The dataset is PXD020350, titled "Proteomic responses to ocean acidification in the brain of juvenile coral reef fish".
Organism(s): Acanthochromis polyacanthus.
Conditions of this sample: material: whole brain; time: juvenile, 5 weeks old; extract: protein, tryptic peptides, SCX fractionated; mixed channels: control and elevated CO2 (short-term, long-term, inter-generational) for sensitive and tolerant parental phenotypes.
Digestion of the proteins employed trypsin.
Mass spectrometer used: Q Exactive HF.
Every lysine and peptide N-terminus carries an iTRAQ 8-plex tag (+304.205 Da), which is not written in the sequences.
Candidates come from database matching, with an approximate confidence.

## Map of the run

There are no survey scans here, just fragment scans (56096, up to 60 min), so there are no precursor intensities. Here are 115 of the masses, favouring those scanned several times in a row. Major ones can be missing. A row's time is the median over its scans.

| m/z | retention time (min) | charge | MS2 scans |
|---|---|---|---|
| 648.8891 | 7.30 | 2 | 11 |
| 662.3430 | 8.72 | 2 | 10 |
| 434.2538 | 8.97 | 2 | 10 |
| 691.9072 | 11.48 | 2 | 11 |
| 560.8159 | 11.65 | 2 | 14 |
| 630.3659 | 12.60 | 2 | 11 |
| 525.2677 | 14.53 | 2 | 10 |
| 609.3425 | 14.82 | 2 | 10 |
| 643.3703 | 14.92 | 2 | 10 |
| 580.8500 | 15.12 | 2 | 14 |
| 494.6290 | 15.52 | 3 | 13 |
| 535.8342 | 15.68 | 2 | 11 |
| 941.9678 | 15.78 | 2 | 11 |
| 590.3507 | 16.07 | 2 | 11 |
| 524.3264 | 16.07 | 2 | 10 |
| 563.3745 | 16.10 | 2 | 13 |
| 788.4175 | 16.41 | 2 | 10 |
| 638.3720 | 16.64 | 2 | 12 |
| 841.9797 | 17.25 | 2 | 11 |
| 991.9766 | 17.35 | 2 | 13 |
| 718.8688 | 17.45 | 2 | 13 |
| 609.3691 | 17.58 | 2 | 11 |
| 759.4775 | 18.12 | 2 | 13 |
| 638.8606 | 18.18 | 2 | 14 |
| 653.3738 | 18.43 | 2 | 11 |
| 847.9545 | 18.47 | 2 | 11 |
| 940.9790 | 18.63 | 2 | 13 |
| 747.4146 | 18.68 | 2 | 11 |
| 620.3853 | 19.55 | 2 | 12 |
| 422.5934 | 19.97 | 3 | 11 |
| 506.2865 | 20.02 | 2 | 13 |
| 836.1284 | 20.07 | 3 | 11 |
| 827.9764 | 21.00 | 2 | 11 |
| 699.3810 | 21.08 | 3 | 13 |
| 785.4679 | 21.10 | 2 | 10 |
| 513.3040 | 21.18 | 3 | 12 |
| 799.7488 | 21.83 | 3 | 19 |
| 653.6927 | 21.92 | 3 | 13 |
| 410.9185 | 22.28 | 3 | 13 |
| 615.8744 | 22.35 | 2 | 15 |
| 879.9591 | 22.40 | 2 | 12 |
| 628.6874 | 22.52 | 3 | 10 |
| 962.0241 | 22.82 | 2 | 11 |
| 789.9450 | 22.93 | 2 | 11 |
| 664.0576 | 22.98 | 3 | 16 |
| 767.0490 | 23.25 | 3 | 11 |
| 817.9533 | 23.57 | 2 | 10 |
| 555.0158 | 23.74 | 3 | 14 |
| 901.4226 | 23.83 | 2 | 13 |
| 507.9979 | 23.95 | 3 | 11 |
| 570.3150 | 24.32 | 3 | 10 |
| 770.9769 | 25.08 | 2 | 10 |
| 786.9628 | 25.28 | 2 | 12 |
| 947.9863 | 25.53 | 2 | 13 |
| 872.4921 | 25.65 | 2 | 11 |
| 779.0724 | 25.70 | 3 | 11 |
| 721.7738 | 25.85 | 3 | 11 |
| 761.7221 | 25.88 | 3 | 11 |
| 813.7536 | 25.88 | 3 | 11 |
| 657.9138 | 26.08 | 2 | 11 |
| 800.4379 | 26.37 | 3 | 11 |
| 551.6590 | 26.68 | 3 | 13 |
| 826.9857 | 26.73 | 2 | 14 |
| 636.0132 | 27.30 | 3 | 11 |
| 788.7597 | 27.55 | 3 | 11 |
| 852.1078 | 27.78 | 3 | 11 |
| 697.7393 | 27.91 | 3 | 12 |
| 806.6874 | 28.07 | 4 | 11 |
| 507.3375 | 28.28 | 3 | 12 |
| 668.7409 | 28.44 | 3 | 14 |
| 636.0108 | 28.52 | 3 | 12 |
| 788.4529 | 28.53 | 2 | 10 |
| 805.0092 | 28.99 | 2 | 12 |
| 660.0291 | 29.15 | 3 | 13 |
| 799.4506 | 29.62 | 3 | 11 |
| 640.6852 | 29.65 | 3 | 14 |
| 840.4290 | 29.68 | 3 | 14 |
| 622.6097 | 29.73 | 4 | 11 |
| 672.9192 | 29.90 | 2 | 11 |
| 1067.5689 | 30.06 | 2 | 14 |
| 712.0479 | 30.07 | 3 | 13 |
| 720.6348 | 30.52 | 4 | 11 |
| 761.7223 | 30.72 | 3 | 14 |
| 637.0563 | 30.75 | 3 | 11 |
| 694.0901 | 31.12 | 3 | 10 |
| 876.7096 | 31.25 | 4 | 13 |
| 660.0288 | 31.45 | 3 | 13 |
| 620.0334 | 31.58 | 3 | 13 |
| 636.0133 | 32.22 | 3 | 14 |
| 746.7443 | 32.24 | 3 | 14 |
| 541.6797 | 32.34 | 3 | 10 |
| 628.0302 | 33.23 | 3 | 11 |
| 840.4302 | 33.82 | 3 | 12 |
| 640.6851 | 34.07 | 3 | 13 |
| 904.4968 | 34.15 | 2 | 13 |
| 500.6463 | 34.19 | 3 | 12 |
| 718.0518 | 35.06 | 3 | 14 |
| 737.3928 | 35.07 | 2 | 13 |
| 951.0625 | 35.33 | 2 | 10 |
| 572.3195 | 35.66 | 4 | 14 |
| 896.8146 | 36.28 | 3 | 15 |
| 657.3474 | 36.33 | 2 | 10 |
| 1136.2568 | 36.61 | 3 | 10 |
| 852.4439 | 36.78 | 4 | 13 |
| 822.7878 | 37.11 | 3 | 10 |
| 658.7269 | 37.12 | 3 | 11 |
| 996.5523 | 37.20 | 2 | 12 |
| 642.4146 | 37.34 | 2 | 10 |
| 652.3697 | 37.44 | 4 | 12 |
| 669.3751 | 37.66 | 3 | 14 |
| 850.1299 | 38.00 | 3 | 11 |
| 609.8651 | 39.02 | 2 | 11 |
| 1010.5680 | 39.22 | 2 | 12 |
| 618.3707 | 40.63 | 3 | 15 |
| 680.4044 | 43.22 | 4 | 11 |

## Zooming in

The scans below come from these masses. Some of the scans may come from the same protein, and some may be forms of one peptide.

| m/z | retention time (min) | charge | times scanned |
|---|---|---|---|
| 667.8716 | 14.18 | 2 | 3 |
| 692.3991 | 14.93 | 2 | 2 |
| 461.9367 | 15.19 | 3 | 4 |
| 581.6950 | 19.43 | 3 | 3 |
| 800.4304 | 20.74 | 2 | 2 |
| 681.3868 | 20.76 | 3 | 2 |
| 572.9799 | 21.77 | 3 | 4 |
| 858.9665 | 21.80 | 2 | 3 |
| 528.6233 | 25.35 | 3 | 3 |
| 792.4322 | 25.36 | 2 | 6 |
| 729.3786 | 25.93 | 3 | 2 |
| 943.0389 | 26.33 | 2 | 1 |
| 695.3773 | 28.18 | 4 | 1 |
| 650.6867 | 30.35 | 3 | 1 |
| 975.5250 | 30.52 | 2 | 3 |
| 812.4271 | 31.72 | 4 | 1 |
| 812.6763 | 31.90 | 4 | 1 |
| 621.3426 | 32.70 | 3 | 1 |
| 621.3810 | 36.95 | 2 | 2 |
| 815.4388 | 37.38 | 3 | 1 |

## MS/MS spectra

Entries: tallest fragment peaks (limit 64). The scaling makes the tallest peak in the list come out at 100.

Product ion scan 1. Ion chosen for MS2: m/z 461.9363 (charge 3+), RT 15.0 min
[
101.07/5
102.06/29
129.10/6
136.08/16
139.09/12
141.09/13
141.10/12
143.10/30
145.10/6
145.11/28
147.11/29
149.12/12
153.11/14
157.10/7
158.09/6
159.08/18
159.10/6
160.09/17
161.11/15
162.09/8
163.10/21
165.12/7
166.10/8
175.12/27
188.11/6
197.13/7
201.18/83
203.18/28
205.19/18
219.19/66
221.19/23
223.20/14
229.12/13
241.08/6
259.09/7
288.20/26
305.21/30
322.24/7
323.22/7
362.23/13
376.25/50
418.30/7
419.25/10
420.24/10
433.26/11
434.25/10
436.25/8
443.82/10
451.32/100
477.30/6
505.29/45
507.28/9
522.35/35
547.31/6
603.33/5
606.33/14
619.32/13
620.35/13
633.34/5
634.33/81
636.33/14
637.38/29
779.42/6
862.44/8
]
Fragment annotation: [(451.32, "y1"), (522.35, "y2"), (637.38, "y3"), (376.25, "b1"), (505.29, "b2"), (634.33, "b3"), (862.44, "b5"), (620.35, "y3-NH3"), (477.30, "a2"), (606.33, "a3"), (102.06, "imm E"), (305.21, "whole tag")]
Ranked matches:
1. AEEIDAK [0.99]

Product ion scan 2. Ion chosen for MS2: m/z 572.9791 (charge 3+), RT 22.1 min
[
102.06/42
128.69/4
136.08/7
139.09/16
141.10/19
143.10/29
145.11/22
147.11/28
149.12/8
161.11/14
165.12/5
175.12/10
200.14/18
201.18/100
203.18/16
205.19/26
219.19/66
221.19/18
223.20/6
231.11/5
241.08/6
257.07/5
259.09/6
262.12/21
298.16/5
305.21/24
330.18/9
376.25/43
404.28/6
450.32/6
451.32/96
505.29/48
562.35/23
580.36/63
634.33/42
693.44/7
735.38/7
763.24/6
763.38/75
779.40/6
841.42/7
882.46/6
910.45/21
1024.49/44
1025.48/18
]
Fragment annotation: [(451.32, "y1"), (580.36, "y2"), (693.44, "y3"), (376.25, "b1"), (505.29, "b2"), (634.33, "b3"), (763.38, "b4"), (910.45, "b5"), (1024.49, "b6"), (562.35, "y2-H2O"), (735.38, "a4"), (259.09, "EE internal"), (262.12, "FN internal"), (102.06, "imm E"), (305.21, "whole tag")]
Ranked matches:
1. AEEEFNIEK [0.99]

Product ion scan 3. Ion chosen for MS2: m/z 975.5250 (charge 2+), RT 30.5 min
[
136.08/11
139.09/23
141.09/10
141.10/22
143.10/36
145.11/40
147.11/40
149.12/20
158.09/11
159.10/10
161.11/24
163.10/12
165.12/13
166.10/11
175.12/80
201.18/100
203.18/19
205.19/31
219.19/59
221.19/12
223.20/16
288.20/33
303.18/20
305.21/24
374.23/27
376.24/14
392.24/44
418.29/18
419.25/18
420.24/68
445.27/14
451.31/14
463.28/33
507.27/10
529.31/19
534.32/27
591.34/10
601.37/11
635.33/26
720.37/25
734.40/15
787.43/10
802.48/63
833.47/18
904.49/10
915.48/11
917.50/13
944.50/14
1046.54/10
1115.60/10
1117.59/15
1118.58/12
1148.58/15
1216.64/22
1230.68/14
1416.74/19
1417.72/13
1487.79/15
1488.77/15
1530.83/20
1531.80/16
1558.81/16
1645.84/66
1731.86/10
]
Fragment annotation: [(175.12, "y1"), (802.48, "y8"), (917.50, "y9"), (1046.54, "y10"), (1117.59, "y11"), (1230.68, "y12"), (1416.74, "y14"), (1487.79, "y15"), (1558.81, "y16"), (392.24, "b1"), (463.28, "b2"), (534.32, "b3"), (591.34, "b4"), (720.37, "b5"), (833.47, "b6"), (904.49, "b7"), (1148.58, "b9"), (158.09, "y1-NH3"), (445.27, "b2-H2O"), (305.21, "whole tag")]
Ranked matches:
1. SAAGELAEDSGLSVLAR [0.99]

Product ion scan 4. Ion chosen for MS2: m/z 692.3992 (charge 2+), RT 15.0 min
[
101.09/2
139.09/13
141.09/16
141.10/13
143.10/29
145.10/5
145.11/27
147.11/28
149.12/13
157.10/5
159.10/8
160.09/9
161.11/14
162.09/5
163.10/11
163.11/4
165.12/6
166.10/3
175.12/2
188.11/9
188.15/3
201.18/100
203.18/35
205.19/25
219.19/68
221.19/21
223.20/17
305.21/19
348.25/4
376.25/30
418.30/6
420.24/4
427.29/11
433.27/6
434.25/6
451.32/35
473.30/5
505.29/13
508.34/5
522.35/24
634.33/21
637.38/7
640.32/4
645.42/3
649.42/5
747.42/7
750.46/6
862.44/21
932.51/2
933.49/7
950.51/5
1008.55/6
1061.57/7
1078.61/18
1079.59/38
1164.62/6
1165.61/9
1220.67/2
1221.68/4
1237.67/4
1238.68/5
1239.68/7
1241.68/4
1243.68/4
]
Same neutral mass as scan 1, in a different charge state and at about the same time. Recurring here: that scan's b1, b2, b3, b5, y1, y2 and y3.
Fragment annotation: [(451.32, "y1"), (522.35, "y2"), (637.38, "y3"), (750.46, "y4"), (1008.55, "y6"), (376.25, "b1"), (505.29, "b2"), (634.33, "b3"), (747.42, "b4"), (862.44, "b5"), (933.49, "b6"), (348.25, "a1"), (305.21, "whole tag")]
Ranked matches:
1. AEEIDAK [0.99]

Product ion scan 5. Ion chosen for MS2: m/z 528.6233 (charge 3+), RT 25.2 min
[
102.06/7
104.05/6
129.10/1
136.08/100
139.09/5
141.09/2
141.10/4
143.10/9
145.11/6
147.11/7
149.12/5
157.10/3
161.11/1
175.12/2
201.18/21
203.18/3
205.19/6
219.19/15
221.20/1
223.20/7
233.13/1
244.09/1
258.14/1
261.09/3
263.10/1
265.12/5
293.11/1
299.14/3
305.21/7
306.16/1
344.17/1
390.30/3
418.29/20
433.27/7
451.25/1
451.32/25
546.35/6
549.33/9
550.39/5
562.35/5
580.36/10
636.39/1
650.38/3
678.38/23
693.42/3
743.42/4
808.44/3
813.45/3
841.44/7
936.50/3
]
Fragment annotation: [(451.32, "y1"), (580.36, "y2"), (743.42, "y3"), (418.29, "b1"), (549.33, "b2"), (678.38, "b3"), (841.44, "b4"), (562.35, "y2-H2O"), (390.30, "a1"), (650.38, "a3"), (813.45, "a4"), (261.09, "ME internal"), (265.12, "EY-CO internal"), (293.11, "EY internal"), (102.06, "imm E"), (104.05, "imm M"), (136.08, "imm Y"), (305.21, "whole tag")]
Ranked matches:
1. IMEYYEK [0.99]

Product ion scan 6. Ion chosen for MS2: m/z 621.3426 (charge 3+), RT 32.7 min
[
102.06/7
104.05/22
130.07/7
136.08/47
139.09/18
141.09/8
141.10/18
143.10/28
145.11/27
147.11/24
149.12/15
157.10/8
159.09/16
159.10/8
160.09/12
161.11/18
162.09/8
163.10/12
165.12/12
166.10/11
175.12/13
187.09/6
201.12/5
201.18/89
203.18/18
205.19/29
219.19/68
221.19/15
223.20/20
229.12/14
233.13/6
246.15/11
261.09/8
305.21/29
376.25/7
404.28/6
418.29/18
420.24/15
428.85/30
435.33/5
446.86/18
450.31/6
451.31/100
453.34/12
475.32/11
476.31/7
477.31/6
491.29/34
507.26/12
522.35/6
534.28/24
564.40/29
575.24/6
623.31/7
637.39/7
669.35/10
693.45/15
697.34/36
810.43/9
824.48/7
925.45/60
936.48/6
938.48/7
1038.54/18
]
Fragment annotation: [(451.31, "y1"), (564.40, "y2"), (693.45, "y3"), (824.48, "y4"), (420.24, "b1"), (534.28, "b2"), (697.34, "b3"), (810.43, "b4"), (925.45, "b5"), (1038.54, "b6"), (669.35, "a3"), (102.06, "imm E"), (104.05, "imm M"), (136.08, "imm Y"), (305.21, "whole tag")]
Ranked matches:
1. DNYIDLMELK [0.99]

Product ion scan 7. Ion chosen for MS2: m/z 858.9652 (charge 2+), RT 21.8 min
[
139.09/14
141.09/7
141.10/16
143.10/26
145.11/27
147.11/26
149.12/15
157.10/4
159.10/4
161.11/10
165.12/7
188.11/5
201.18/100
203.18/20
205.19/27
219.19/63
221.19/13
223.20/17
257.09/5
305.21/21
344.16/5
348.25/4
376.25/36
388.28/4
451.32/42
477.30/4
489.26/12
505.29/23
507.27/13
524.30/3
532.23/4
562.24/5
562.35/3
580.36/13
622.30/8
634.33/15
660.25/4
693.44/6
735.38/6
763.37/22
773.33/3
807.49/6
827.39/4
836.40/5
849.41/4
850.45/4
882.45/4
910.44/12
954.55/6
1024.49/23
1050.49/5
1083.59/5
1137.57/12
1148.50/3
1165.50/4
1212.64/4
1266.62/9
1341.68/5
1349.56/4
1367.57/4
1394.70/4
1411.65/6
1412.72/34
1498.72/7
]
Same neutral mass as scan 2, in a different charge state and at about the same time. The peaks in common include scan 2's b2, b3, b4, b5, b6, y1, y2 and y3.
Fragment annotation: [(451.32, "y1"), (580.36, "y2"), (693.44, "y3"), (807.49, "y4"), (954.55, "y5"), (1083.59, "y6"), (1212.64, "y7"), (1341.68, "y8"), (376.25, "b1"), (505.29, "b2"), (634.33, "b3"), (763.37, "b4"), (910.44, "b5"), (1024.49, "b6"), (1137.57, "b7"), (1266.62, "b8"), (562.35, "y2-H2O"), (348.25, "a1"), (735.38, "a4"), (882.45, "a5"), (850.45, "precursor-NH3²⁺"), (305.21, "whole tag")]
Ranked matches:
1. AEEEFNIEK [0.99]

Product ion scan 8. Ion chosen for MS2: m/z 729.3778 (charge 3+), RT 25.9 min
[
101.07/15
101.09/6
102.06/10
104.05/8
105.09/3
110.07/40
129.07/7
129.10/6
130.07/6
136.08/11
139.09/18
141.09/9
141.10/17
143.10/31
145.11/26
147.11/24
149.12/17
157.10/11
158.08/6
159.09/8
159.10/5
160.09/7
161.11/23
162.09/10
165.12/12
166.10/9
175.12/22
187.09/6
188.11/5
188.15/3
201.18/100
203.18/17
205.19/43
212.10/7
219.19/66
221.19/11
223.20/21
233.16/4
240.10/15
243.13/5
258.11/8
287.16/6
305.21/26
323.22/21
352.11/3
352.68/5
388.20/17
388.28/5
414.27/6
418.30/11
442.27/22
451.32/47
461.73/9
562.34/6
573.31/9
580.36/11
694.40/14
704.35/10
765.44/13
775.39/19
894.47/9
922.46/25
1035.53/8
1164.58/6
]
Fragment annotation: [(451.32, "y1"), (580.36, "y2"), (694.40, "y3"), (765.44, "y4"), (894.47, "y5"), (442.27, "b1"), (573.31, "b2"), (287.16, "b2²⁺"), (704.35, "b3"), (352.68, "b3²⁺"), (775.39, "b4"), (388.20, "b4²⁺"), (922.46, "b5"), (461.73, "b5²⁺"), (1035.53, "b6"), (1164.58, "b7"), (562.34, "y2-H2O"), (414.27, "a1"), (101.07, "imm Q"), (102.06, "imm E"), (104.05, "imm M"), (110.07, "imm H"), (305.21, "whole tag")]
Ranked matches:
1. HMMAFIEQEANEK [0.99]

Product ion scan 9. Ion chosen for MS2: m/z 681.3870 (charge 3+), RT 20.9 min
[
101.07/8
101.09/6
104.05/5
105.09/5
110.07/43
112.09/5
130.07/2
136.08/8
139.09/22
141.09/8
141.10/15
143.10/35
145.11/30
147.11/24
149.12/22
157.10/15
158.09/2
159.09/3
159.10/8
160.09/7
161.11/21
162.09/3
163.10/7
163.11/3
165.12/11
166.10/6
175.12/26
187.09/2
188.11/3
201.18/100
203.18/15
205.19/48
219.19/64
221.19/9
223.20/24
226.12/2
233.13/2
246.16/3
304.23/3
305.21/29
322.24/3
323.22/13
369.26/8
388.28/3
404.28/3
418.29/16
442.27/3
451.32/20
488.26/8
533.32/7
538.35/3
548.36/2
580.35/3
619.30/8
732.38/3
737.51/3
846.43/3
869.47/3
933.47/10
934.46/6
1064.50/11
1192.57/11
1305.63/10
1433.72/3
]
Fragment annotation: [(175.12, "y1"), (246.16, "y2"), (488.26, "y4"), (619.30, "y5"), (732.38, "y6"), (846.43, "y7"), (933.47, "y8"), (1064.50, "y9"), (1192.57, "y10"), (1305.63, "y11"), (737.51, "b1"), (369.26, "b1²⁺"), (158.09, "y1-NH3"), (101.07, "imm Q"), (104.05, "imm M"), (112.09, "imm R-NH3"), (305.21, "whole tag")]
Ranked matches:
1. KIQMSNLMNQAR [0.90]

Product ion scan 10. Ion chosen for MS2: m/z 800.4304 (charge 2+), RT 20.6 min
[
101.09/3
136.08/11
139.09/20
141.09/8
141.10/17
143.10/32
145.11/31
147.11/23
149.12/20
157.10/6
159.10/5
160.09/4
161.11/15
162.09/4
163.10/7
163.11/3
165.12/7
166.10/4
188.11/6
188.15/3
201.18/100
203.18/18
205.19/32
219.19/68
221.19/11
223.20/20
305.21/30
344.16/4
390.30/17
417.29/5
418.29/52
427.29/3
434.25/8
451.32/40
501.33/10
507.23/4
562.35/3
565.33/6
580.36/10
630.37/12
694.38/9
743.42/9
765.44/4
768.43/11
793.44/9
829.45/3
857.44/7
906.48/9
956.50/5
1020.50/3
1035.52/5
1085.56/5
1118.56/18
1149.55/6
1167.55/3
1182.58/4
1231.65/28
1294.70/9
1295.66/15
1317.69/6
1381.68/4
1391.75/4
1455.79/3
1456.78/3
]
Against scan 5, this peptide measures about 16.00 Da heavier. Recurring here: scan 5's b1, y1, y2 and y3. Moved by the same mass: scan 5's b2 to 565.33, b3 to 694.38, b4 to 857.44.
Fragment annotation: [(451.32, "y1"), (580.36, "y2"), (743.42, "y3"), (906.48, "y4"), (1035.52, "y5"), (1182.58, "y6"), (418.29, "b1"), (565.33, "b2"), (694.38, "b3"), (857.44, "b4"), (1020.50, "b5"), (1149.55, "b6"), (562.35, "y2-H2O"), (1118.56, "y6-CH4SO"), (501.33, "b2-CH4SO"), (630.37, "b3-CH4SO"), (793.44, "b4-CH4SO"), (956.50, "b5-CH4SO"), (390.30, "a1"), (768.43, "precursor-CH4SO²⁺"), (136.08, "imm Y"), (305.21, "whole tag")]
Ranked matches:
1. IM[Oxidation]EYYEK [0.99]

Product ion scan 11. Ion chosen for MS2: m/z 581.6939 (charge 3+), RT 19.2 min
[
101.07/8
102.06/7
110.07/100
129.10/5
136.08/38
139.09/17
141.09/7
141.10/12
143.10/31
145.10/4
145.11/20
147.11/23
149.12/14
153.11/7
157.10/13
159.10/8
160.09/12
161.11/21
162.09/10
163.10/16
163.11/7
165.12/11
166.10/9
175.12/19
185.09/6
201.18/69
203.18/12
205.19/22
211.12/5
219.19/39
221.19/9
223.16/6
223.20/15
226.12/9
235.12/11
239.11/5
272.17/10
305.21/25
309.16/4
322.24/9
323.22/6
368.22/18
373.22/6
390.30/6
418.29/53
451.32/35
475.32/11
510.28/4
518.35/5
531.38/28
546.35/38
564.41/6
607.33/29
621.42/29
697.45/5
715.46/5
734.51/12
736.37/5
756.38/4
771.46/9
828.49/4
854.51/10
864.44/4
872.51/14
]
Fragment annotation: [(451.32, "y1"), (564.41, "y2"), (621.42, "y3"), (734.51, "y4"), (418.29, "b1"), (475.32, "b2"), (546.35, "b3"), (771.46, "b5"), (872.51, "b6"), (854.51, "b6-H2O"), (390.30, "a1"), (518.35, "a3"), (226.12, "GAP internal"), (101.07, "imm Q"), (110.07, "imm H"), (305.21, "whole tag")]
Ranked matches:
1. LGAPQTHIGLK [0.85]
2. LGAPQTHLGLK [0.15]
Mass alone cannot separate the I and L versions.

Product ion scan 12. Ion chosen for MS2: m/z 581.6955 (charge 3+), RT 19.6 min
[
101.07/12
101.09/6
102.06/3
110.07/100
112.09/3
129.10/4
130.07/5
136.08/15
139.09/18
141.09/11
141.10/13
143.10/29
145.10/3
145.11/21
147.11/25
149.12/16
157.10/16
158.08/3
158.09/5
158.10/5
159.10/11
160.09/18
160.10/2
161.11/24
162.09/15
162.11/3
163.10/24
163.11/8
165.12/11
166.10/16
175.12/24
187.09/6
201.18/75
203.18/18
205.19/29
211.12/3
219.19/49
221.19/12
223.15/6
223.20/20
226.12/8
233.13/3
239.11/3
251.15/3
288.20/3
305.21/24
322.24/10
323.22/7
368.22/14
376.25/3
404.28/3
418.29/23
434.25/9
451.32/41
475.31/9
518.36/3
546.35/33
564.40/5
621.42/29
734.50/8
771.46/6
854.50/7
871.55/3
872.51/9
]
Same precursor as scan 11 and at about the same time. Recurring here: scan 11's b2, b3, b5, b6, y1, y2, y3 and y4.
Fragment annotation: [(451.32, "y1"), (564.40, "y2"), (621.42, "y3"), (734.50, "y4"), (418.29, "b1"), (475.31, "b2"), (546.35, "b3"), (771.46, "b5"), (872.51, "b6"), (854.50, "b6-H2O"), (518.36, "a3"), (226.12, "GAP internal"), (101.07, "imm Q"), (110.07, "imm H"), (305.21, "whole tag")]
Ranked matches:
1. LGAPQTHIGLK [0.85]
2. LGAPQTHLGLK [0.15]
Mass alone cannot separate the I and L versions.

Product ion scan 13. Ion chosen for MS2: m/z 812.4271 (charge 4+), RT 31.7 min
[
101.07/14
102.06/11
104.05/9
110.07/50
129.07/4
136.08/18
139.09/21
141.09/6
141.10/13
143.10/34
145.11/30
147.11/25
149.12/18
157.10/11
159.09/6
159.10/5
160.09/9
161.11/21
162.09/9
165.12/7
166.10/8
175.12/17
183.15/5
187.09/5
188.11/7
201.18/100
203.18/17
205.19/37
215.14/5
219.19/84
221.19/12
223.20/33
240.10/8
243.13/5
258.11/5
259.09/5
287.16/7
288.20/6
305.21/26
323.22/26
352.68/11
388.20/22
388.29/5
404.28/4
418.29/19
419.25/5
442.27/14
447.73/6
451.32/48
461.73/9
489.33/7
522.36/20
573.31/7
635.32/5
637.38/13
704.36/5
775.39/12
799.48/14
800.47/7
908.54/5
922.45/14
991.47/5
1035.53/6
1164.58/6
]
Compared with scan 8, the neutral mass is about 1060.57 Da heavier. Shared peaks include that scan's b3²⁺, b4, b4²⁺, b5, b5²⁺, b6, b7 and y1.
Fragment annotation: [(451.32, "y1"), (522.36, "y2"), (637.38, "y3"), (442.27, "b1"), (573.31, "b2"), (287.16, "b2²⁺"), (704.36, "b3"), (352.68, "b3²⁺"), (775.39, "b4"), (388.20, "b4²⁺"), (922.45, "b5"), (461.73, "b5²⁺"), (1035.53, "b6"), (1164.58, "b7"), (101.07, "imm Q"), (102.06, "imm E"), (104.05, "imm M"), (110.07, "imm H"), (305.21, "whole tag")]
Ranked matches:
1. HMMAFIEQEANEKAEEIDAK [0.99]

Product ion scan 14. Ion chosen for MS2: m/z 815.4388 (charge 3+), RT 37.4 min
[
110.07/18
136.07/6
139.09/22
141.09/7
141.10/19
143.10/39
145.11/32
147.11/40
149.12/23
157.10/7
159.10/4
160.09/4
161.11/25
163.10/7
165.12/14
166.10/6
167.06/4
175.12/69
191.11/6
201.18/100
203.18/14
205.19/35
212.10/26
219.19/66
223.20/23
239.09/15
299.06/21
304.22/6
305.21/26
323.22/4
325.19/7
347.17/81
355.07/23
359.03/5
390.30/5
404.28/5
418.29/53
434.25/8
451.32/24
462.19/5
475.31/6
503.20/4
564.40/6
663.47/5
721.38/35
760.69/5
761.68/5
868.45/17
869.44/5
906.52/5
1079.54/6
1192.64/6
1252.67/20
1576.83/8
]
Fragment annotation: nothing assigned
Ranked matches: not identified

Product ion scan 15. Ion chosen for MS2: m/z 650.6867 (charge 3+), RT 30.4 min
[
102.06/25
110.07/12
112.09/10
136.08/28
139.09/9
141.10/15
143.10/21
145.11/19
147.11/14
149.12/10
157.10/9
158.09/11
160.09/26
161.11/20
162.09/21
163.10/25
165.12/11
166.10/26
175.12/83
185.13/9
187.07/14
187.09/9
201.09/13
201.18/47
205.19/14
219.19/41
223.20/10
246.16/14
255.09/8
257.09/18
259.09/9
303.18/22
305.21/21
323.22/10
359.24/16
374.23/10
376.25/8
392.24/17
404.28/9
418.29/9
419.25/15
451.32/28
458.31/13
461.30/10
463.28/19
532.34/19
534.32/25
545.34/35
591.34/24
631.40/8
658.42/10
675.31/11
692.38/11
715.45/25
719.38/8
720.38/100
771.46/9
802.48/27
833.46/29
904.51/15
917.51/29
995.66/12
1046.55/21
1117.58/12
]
The same neutral mass as scan 3, in a different charge state and at about the same time. The peaks in common include that scan's b4, b5, b6, y1, y8, y9, y10 and y11.
Fragment annotation: [(175.12, "y1"), (246.16, "y2"), (359.24, "y3"), (458.31, "y4"), (545.34, "y5"), (658.42, "y6"), (715.45, "y7"), (802.48, "y8"), (917.51, "y9"), (1046.55, "y10"), (1117.58, "y11"), (392.24, "b1"), (463.28, "b2"), (534.32, "b3"), (591.34, "b4"), (720.38, "b5"), (833.46, "b6"), (904.51, "b7"), (158.09, "y1-NH3"), (692.38, "a5"), (185.13, "LA internal"), (187.07, "GE internal"), (201.09, "AE internal"), (102.06, "imm E"), (112.09, "imm R-NH3"), (305.21, "whole tag")]
Ranked matches:
1. SAAGELAEDSGLSVLAR [0.99]

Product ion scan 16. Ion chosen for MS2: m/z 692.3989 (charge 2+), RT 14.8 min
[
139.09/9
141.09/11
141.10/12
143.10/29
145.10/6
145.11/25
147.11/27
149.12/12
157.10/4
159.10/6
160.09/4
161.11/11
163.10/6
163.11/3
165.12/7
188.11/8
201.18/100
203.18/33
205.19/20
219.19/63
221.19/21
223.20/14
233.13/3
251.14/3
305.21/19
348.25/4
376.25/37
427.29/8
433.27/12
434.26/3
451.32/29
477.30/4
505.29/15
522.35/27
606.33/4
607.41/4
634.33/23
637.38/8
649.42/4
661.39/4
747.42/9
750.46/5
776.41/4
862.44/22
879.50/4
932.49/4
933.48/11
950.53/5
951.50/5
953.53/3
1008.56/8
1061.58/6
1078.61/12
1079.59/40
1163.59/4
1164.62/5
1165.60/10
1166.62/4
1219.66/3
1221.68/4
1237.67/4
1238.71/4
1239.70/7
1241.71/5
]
The same precursor as scan 4 and at about the same time. Shared peaks include that scan's b4, b5, b6, y1, y2, y3, y4 and y6.
Fragment annotation: [(451.32, "y1"), (522.35, "y2"), (637.38, "y3"), (750.46, "y4"), (879.50, "y5"), (1008.56, "y6"), (376.25, "b1"), (505.29, "b2"), (634.33, "b3"), (747.42, "b4"), (862.44, "b5"), (933.48, "b6"), (348.25, "a1"), (477.30, "a2"), (305.21, "whole tag")]
Ranked matches:
1. AEEIDAK [0.99]

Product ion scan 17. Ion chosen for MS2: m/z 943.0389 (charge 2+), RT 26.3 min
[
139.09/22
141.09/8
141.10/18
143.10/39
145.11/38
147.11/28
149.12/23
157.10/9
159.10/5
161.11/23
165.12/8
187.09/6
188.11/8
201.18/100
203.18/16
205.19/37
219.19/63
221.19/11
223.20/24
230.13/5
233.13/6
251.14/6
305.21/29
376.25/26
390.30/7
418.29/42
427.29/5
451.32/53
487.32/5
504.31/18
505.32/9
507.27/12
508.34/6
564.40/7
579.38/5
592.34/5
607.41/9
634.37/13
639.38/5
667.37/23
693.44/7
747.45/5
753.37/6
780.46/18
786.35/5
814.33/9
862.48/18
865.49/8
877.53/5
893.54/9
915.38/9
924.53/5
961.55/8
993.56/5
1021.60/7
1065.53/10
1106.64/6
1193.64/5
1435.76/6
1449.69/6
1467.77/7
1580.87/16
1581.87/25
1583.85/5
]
Fragment annotation: [(451.32, "y1"), (607.41, "y3"), (924.53, "y6"), (1467.77, "y11"), (418.29, "b1"), (505.32, "b2"), (634.37, "b3"), (747.45, "b4"), (862.48, "b5"), (961.55, "b6"), (487.32, "b2-H2O"), (390.30, "a1"), (305.21, "whole tag")]
Ranked matches:
1. LSEIDVSTEGVK [0.99]

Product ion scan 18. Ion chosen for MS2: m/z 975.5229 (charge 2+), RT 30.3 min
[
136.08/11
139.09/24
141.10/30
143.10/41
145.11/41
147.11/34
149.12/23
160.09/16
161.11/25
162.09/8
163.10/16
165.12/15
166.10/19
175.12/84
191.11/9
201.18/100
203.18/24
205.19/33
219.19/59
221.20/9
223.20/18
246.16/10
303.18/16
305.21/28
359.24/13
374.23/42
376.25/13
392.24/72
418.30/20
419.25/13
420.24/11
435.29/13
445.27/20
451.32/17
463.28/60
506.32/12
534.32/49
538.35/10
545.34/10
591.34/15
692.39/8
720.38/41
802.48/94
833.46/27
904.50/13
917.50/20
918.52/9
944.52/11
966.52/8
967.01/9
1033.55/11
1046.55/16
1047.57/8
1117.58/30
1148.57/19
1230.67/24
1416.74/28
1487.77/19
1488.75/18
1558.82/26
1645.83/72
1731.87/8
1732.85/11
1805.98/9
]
Same precursor as scan 3 and at about the same time. Recurring here: that scan's y8, y9, y10, y11, y12, y14, y15 and y16.
Fragment annotation: [(175.12, "y1"), (246.16, "y2"), (359.24, "y3"), (545.34, "y5"), (802.48, "y8"), (917.50, "y9"), (1046.55, "y10"), (1117.58, "y11"), (1230.67, "y12"), (1416.74, "y14"), (1487.77, "y15"), (1558.82, "y16"), (392.24, "b1"), (463.28, "b2"), (534.32, "b3"), (591.34, "b4"), (720.38, "b5"), (833.46, "b6"), (904.50, "b7"), (1033.55, "b8"), (1148.57, "b9"), (445.27, "b2-H2O"), (435.29, "a2"), (506.32, "a3"), (692.39, "a5"), (966.52, "precursor-H2O²⁺"), (967.01, "precursor-NH3²⁺"), (305.21, "whole tag")]
Ranked matches:
1. SAAGELAEDSGLSVLAR [0.99]

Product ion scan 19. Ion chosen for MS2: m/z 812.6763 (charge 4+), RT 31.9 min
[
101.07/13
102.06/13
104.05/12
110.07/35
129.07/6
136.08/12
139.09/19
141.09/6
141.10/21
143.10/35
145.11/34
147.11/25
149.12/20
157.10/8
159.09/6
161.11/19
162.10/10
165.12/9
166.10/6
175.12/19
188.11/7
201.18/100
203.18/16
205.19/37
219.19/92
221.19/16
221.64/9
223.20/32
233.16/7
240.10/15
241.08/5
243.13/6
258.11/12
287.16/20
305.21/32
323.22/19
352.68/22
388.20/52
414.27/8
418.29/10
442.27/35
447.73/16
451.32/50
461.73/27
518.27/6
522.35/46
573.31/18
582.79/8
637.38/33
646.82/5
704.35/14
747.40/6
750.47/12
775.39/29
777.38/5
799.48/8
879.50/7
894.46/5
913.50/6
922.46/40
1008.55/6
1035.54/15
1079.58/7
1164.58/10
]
Fragment annotation: [(451.32, "y1"), (522.35, "y2"), (637.38, "y3"), (750.47, "y4"), (879.50, "y5"), (1008.55, "y6"), (1079.58, "y7"), (913.50, "y11²⁺"), (442.27, "b1"), (221.64, "b1²⁺"), (573.31, "b2"), (287.16, "b2²⁺"), (704.35, "b3"), (352.68, "b3²⁺"), (775.39, "b4"), (388.20, "b4²⁺"), (922.46, "b5"), (461.73, "b5²⁺"), (1035.54, "b6"), (518.27, "b6²⁺"), (1164.58, "b7"), (582.79, "b7²⁺"), (646.82, "b8²⁺"), (414.27, "a1"), (894.46, "a5"), (240.10, "EQ-H2O internal"), (243.13, "IE internal"), (258.11, "EQ internal"), (101.07, "imm Q"), (102.06, "imm E"), (104.05, "imm M"), (110.07, "imm H"), (305.21, "whole tag")]
Ranked matches:
1. HMMAFIEQEANEKAEEIDAK as its M+1 isotope [0.90]

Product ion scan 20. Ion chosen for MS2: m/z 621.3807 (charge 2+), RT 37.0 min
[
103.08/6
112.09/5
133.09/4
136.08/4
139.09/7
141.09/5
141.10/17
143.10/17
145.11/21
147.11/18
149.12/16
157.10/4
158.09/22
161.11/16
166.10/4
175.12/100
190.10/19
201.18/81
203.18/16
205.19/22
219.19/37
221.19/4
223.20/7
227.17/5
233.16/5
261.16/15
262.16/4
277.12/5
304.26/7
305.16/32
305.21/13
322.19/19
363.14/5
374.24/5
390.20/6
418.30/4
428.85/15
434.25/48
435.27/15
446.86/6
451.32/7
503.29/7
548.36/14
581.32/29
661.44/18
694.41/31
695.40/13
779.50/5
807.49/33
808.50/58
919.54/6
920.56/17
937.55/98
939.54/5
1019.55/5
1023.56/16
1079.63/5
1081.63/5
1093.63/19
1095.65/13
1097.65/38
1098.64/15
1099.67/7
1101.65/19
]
Fragment annotation: [(175.12, "y1"), (322.19, "y2"), (435.27, "y3"), (548.36, "y4"), (661.44, "y5"), (808.50, "y6"), (434.25, "b1"), (581.32, "b2"), (694.41, "b3"), (807.49, "b4"), (920.56, "b5"), (158.09, "y1-NH3"), (305.16, "y2-NH3"), (779.50, "a4"), (374.24, "FLL internal"), (112.09, "imm R-NH3")]
Ranked matches:
1. EFLLIFR [0.99]

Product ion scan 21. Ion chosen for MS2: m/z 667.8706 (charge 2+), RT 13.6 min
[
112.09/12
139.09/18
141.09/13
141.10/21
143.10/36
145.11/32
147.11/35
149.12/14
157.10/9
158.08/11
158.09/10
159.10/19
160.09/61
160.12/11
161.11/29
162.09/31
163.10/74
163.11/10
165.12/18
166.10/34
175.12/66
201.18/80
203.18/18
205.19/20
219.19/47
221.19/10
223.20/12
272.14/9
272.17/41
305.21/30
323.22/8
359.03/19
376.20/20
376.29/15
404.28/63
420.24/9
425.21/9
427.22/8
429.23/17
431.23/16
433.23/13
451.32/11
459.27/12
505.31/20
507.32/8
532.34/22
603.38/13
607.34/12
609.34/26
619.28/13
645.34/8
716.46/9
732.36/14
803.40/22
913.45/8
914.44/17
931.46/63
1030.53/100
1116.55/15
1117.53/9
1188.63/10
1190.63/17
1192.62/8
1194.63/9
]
Fragment annotation: [(175.12, "y1"), (376.20, "y3"), (619.28, "y5"), (732.36, "y6"), (803.40, "y7"), (931.46, "y8"), (404.28, "b1"), (532.34, "b2"), (603.38, "b3"), (716.46, "b4"), (158.09, "y1-NH3"), (272.14, "y2-NH3"), (913.45, "y8-H2O"), (914.44, "y8-NH3"), (376.29, "a1"), (112.09, "imm R-NH3"), (305.21, "whole tag")]
Ranked matches:
1. VQAINESNR [0.99]

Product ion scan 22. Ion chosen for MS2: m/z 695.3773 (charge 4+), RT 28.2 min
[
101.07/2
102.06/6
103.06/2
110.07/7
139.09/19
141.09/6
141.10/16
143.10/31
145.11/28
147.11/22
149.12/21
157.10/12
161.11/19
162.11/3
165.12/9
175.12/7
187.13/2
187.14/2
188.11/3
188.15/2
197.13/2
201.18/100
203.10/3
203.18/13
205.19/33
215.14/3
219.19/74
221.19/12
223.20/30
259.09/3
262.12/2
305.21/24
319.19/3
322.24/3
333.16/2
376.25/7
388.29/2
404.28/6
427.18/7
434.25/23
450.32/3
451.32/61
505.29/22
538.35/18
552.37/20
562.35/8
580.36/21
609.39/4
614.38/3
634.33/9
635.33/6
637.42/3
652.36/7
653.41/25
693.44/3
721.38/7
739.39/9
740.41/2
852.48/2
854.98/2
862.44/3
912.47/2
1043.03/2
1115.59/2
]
Fragment annotation: [(451.32, "y1"), (580.36, "y2"), (693.44, "y3"), (376.25, "b1"), (505.29, "b2"), (634.33, "b3"), (862.44, "b5"), (912.47, "b11²⁺"), (1043.03, "b13²⁺"), (562.35, "y2-H2O"), (102.06, "imm E"), (305.21, "whole tag")]
Ranked matches:
1. AEEIDAKAEEEFNIEK as its M+1 isotope [0.90]
2. AEEIDAKAEEEFN[Deamidated]IEK [0.10]
Either deamidation, or the instrument picked a heavier isotope.

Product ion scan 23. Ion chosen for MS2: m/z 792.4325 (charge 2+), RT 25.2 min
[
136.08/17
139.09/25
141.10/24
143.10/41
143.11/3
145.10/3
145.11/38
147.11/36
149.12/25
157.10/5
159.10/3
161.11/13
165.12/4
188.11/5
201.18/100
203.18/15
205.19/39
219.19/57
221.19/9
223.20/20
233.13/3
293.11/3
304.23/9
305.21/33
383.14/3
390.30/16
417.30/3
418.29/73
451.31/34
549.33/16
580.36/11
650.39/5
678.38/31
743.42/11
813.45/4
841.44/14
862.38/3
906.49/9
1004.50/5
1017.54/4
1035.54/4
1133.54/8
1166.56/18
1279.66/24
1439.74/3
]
Same neutral mass as scan 5, in a different charge state and at about the same time. Shared peaks include that scan's b1, b2, b3, b4, y1, y2 and y3.
Fragment annotation: [(451.31, "y1"), (580.36, "y2"), (743.42, "y3"), (906.49, "y4"), (1166.56, "y6"), (418.29, "b1"), (549.33, "b2"), (678.38, "b3"), (841.44, "b4"), (1004.50, "b5"), (1133.54, "b6"), (390.30, "a1"), (650.39, "a3"), (813.45, "a4"), (136.08, "imm Y"), (305.21, "whole tag")]
Ranked matches:
1. IMEYYEK [0.99]

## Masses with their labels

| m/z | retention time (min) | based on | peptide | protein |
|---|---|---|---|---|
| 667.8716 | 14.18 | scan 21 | VQAINESNR | EF-hand domain family, member D2 (A0A3Q1FQL2) |
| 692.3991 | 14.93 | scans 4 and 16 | AEEIDAK | ATPase H+ transporting V1 subunit E1b (A0A3Q1FGR3) |
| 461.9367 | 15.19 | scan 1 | AEEIDAK | ATPase H+ transporting V1 subunit E1b (A0A3Q1FGR3) |
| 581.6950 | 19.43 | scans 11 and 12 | LGAPQTHIGLK | EF-hand domain family, member D2 (A0A3Q1FQL2) |
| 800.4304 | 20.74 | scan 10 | IM[Oxidation]EYYEK | ATPase H+ transporting V1 subunit E1b (A0A3Q1FGR3) |
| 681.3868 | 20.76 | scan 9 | KIQMSNLMNQAR | ATPase H+ transporting V1 subunit E1b (A0A3Q1FGR3) |
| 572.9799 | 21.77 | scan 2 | AEEEFNIEK | ATPase H+ transporting V1 subunit E1b (A0A3Q1FGR3) |
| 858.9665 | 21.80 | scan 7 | AEEEFNIEK | ATPase H+ transporting V1 subunit E1b (A0A3Q1FGR3) |
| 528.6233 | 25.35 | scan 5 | IMEYYEK | ATPase H+ transporting V1 subunit E1b (A0A3Q1FGR3) |
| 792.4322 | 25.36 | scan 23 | IMEYYEK | ATPase H+ transporting V1 subunit E1b (A0A3Q1FGR3) |
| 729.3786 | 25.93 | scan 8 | HMMAFIEQEANEK | ATPase H+ transporting V1 subunit E1b (A0A3Q1FGR3) |
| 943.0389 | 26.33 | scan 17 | LSEIDVSTEGVK | EF-hand domain family, member D2 (A0A3Q1FQL2) |
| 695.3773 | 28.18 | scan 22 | AEEIDAKAEEEFNIEK as its M+1 isotope | ATPase H+ transporting V1 subunit E1b (A0A3Q1FGR3) |
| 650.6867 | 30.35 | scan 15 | SAAGELAEDSGLSVLAR | EF-hand domain family, member D2 (A0A3Q1FQL2) |
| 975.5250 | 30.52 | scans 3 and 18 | SAAGELAEDSGLSVLAR | EF-hand domain family, member D2 (A0A3Q1FQL2) |
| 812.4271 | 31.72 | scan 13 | HMMAFIEQEANEKAEEIDAK | ATPase H+ transporting V1 subunit E1b (A0A3Q1FGR3) |
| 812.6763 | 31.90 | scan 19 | HMMAFIEQEANEKAEEIDAK as its M+1 isotope | ATPase H+ transporting V1 subunit E1b (A0A3Q1FGR3) |
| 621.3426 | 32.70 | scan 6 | DNYIDLMELK | EF-hand domain family, member D2 (A0A3Q1FQL2) |
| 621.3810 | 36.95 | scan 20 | EFLLIFR | EF-hand domain family, member D2 (A0A3Q1FQL2) |
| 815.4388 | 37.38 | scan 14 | unlabelled | - |

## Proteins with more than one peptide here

- Scans 1, 2, 4, 5, 7, 8, 9, 10, 13, 16, 19, 22 and 23: 7 peptides of ATPase H+ transporting V1 subunit E1b (A0A3Q1FGR3). These scans cover residues 14-42, 53-59 and 69-80 of its 206 residues.
- Scans 3, 6, 11, 12, 15, 17, 18, 20 and 21: 6 peptides of EF-hand domain family, member D2 (A0A3Q1FQL2). These scans cover residues 102-111, 117-127, 145-151, 153-181 and 191-199 of its 233 residues.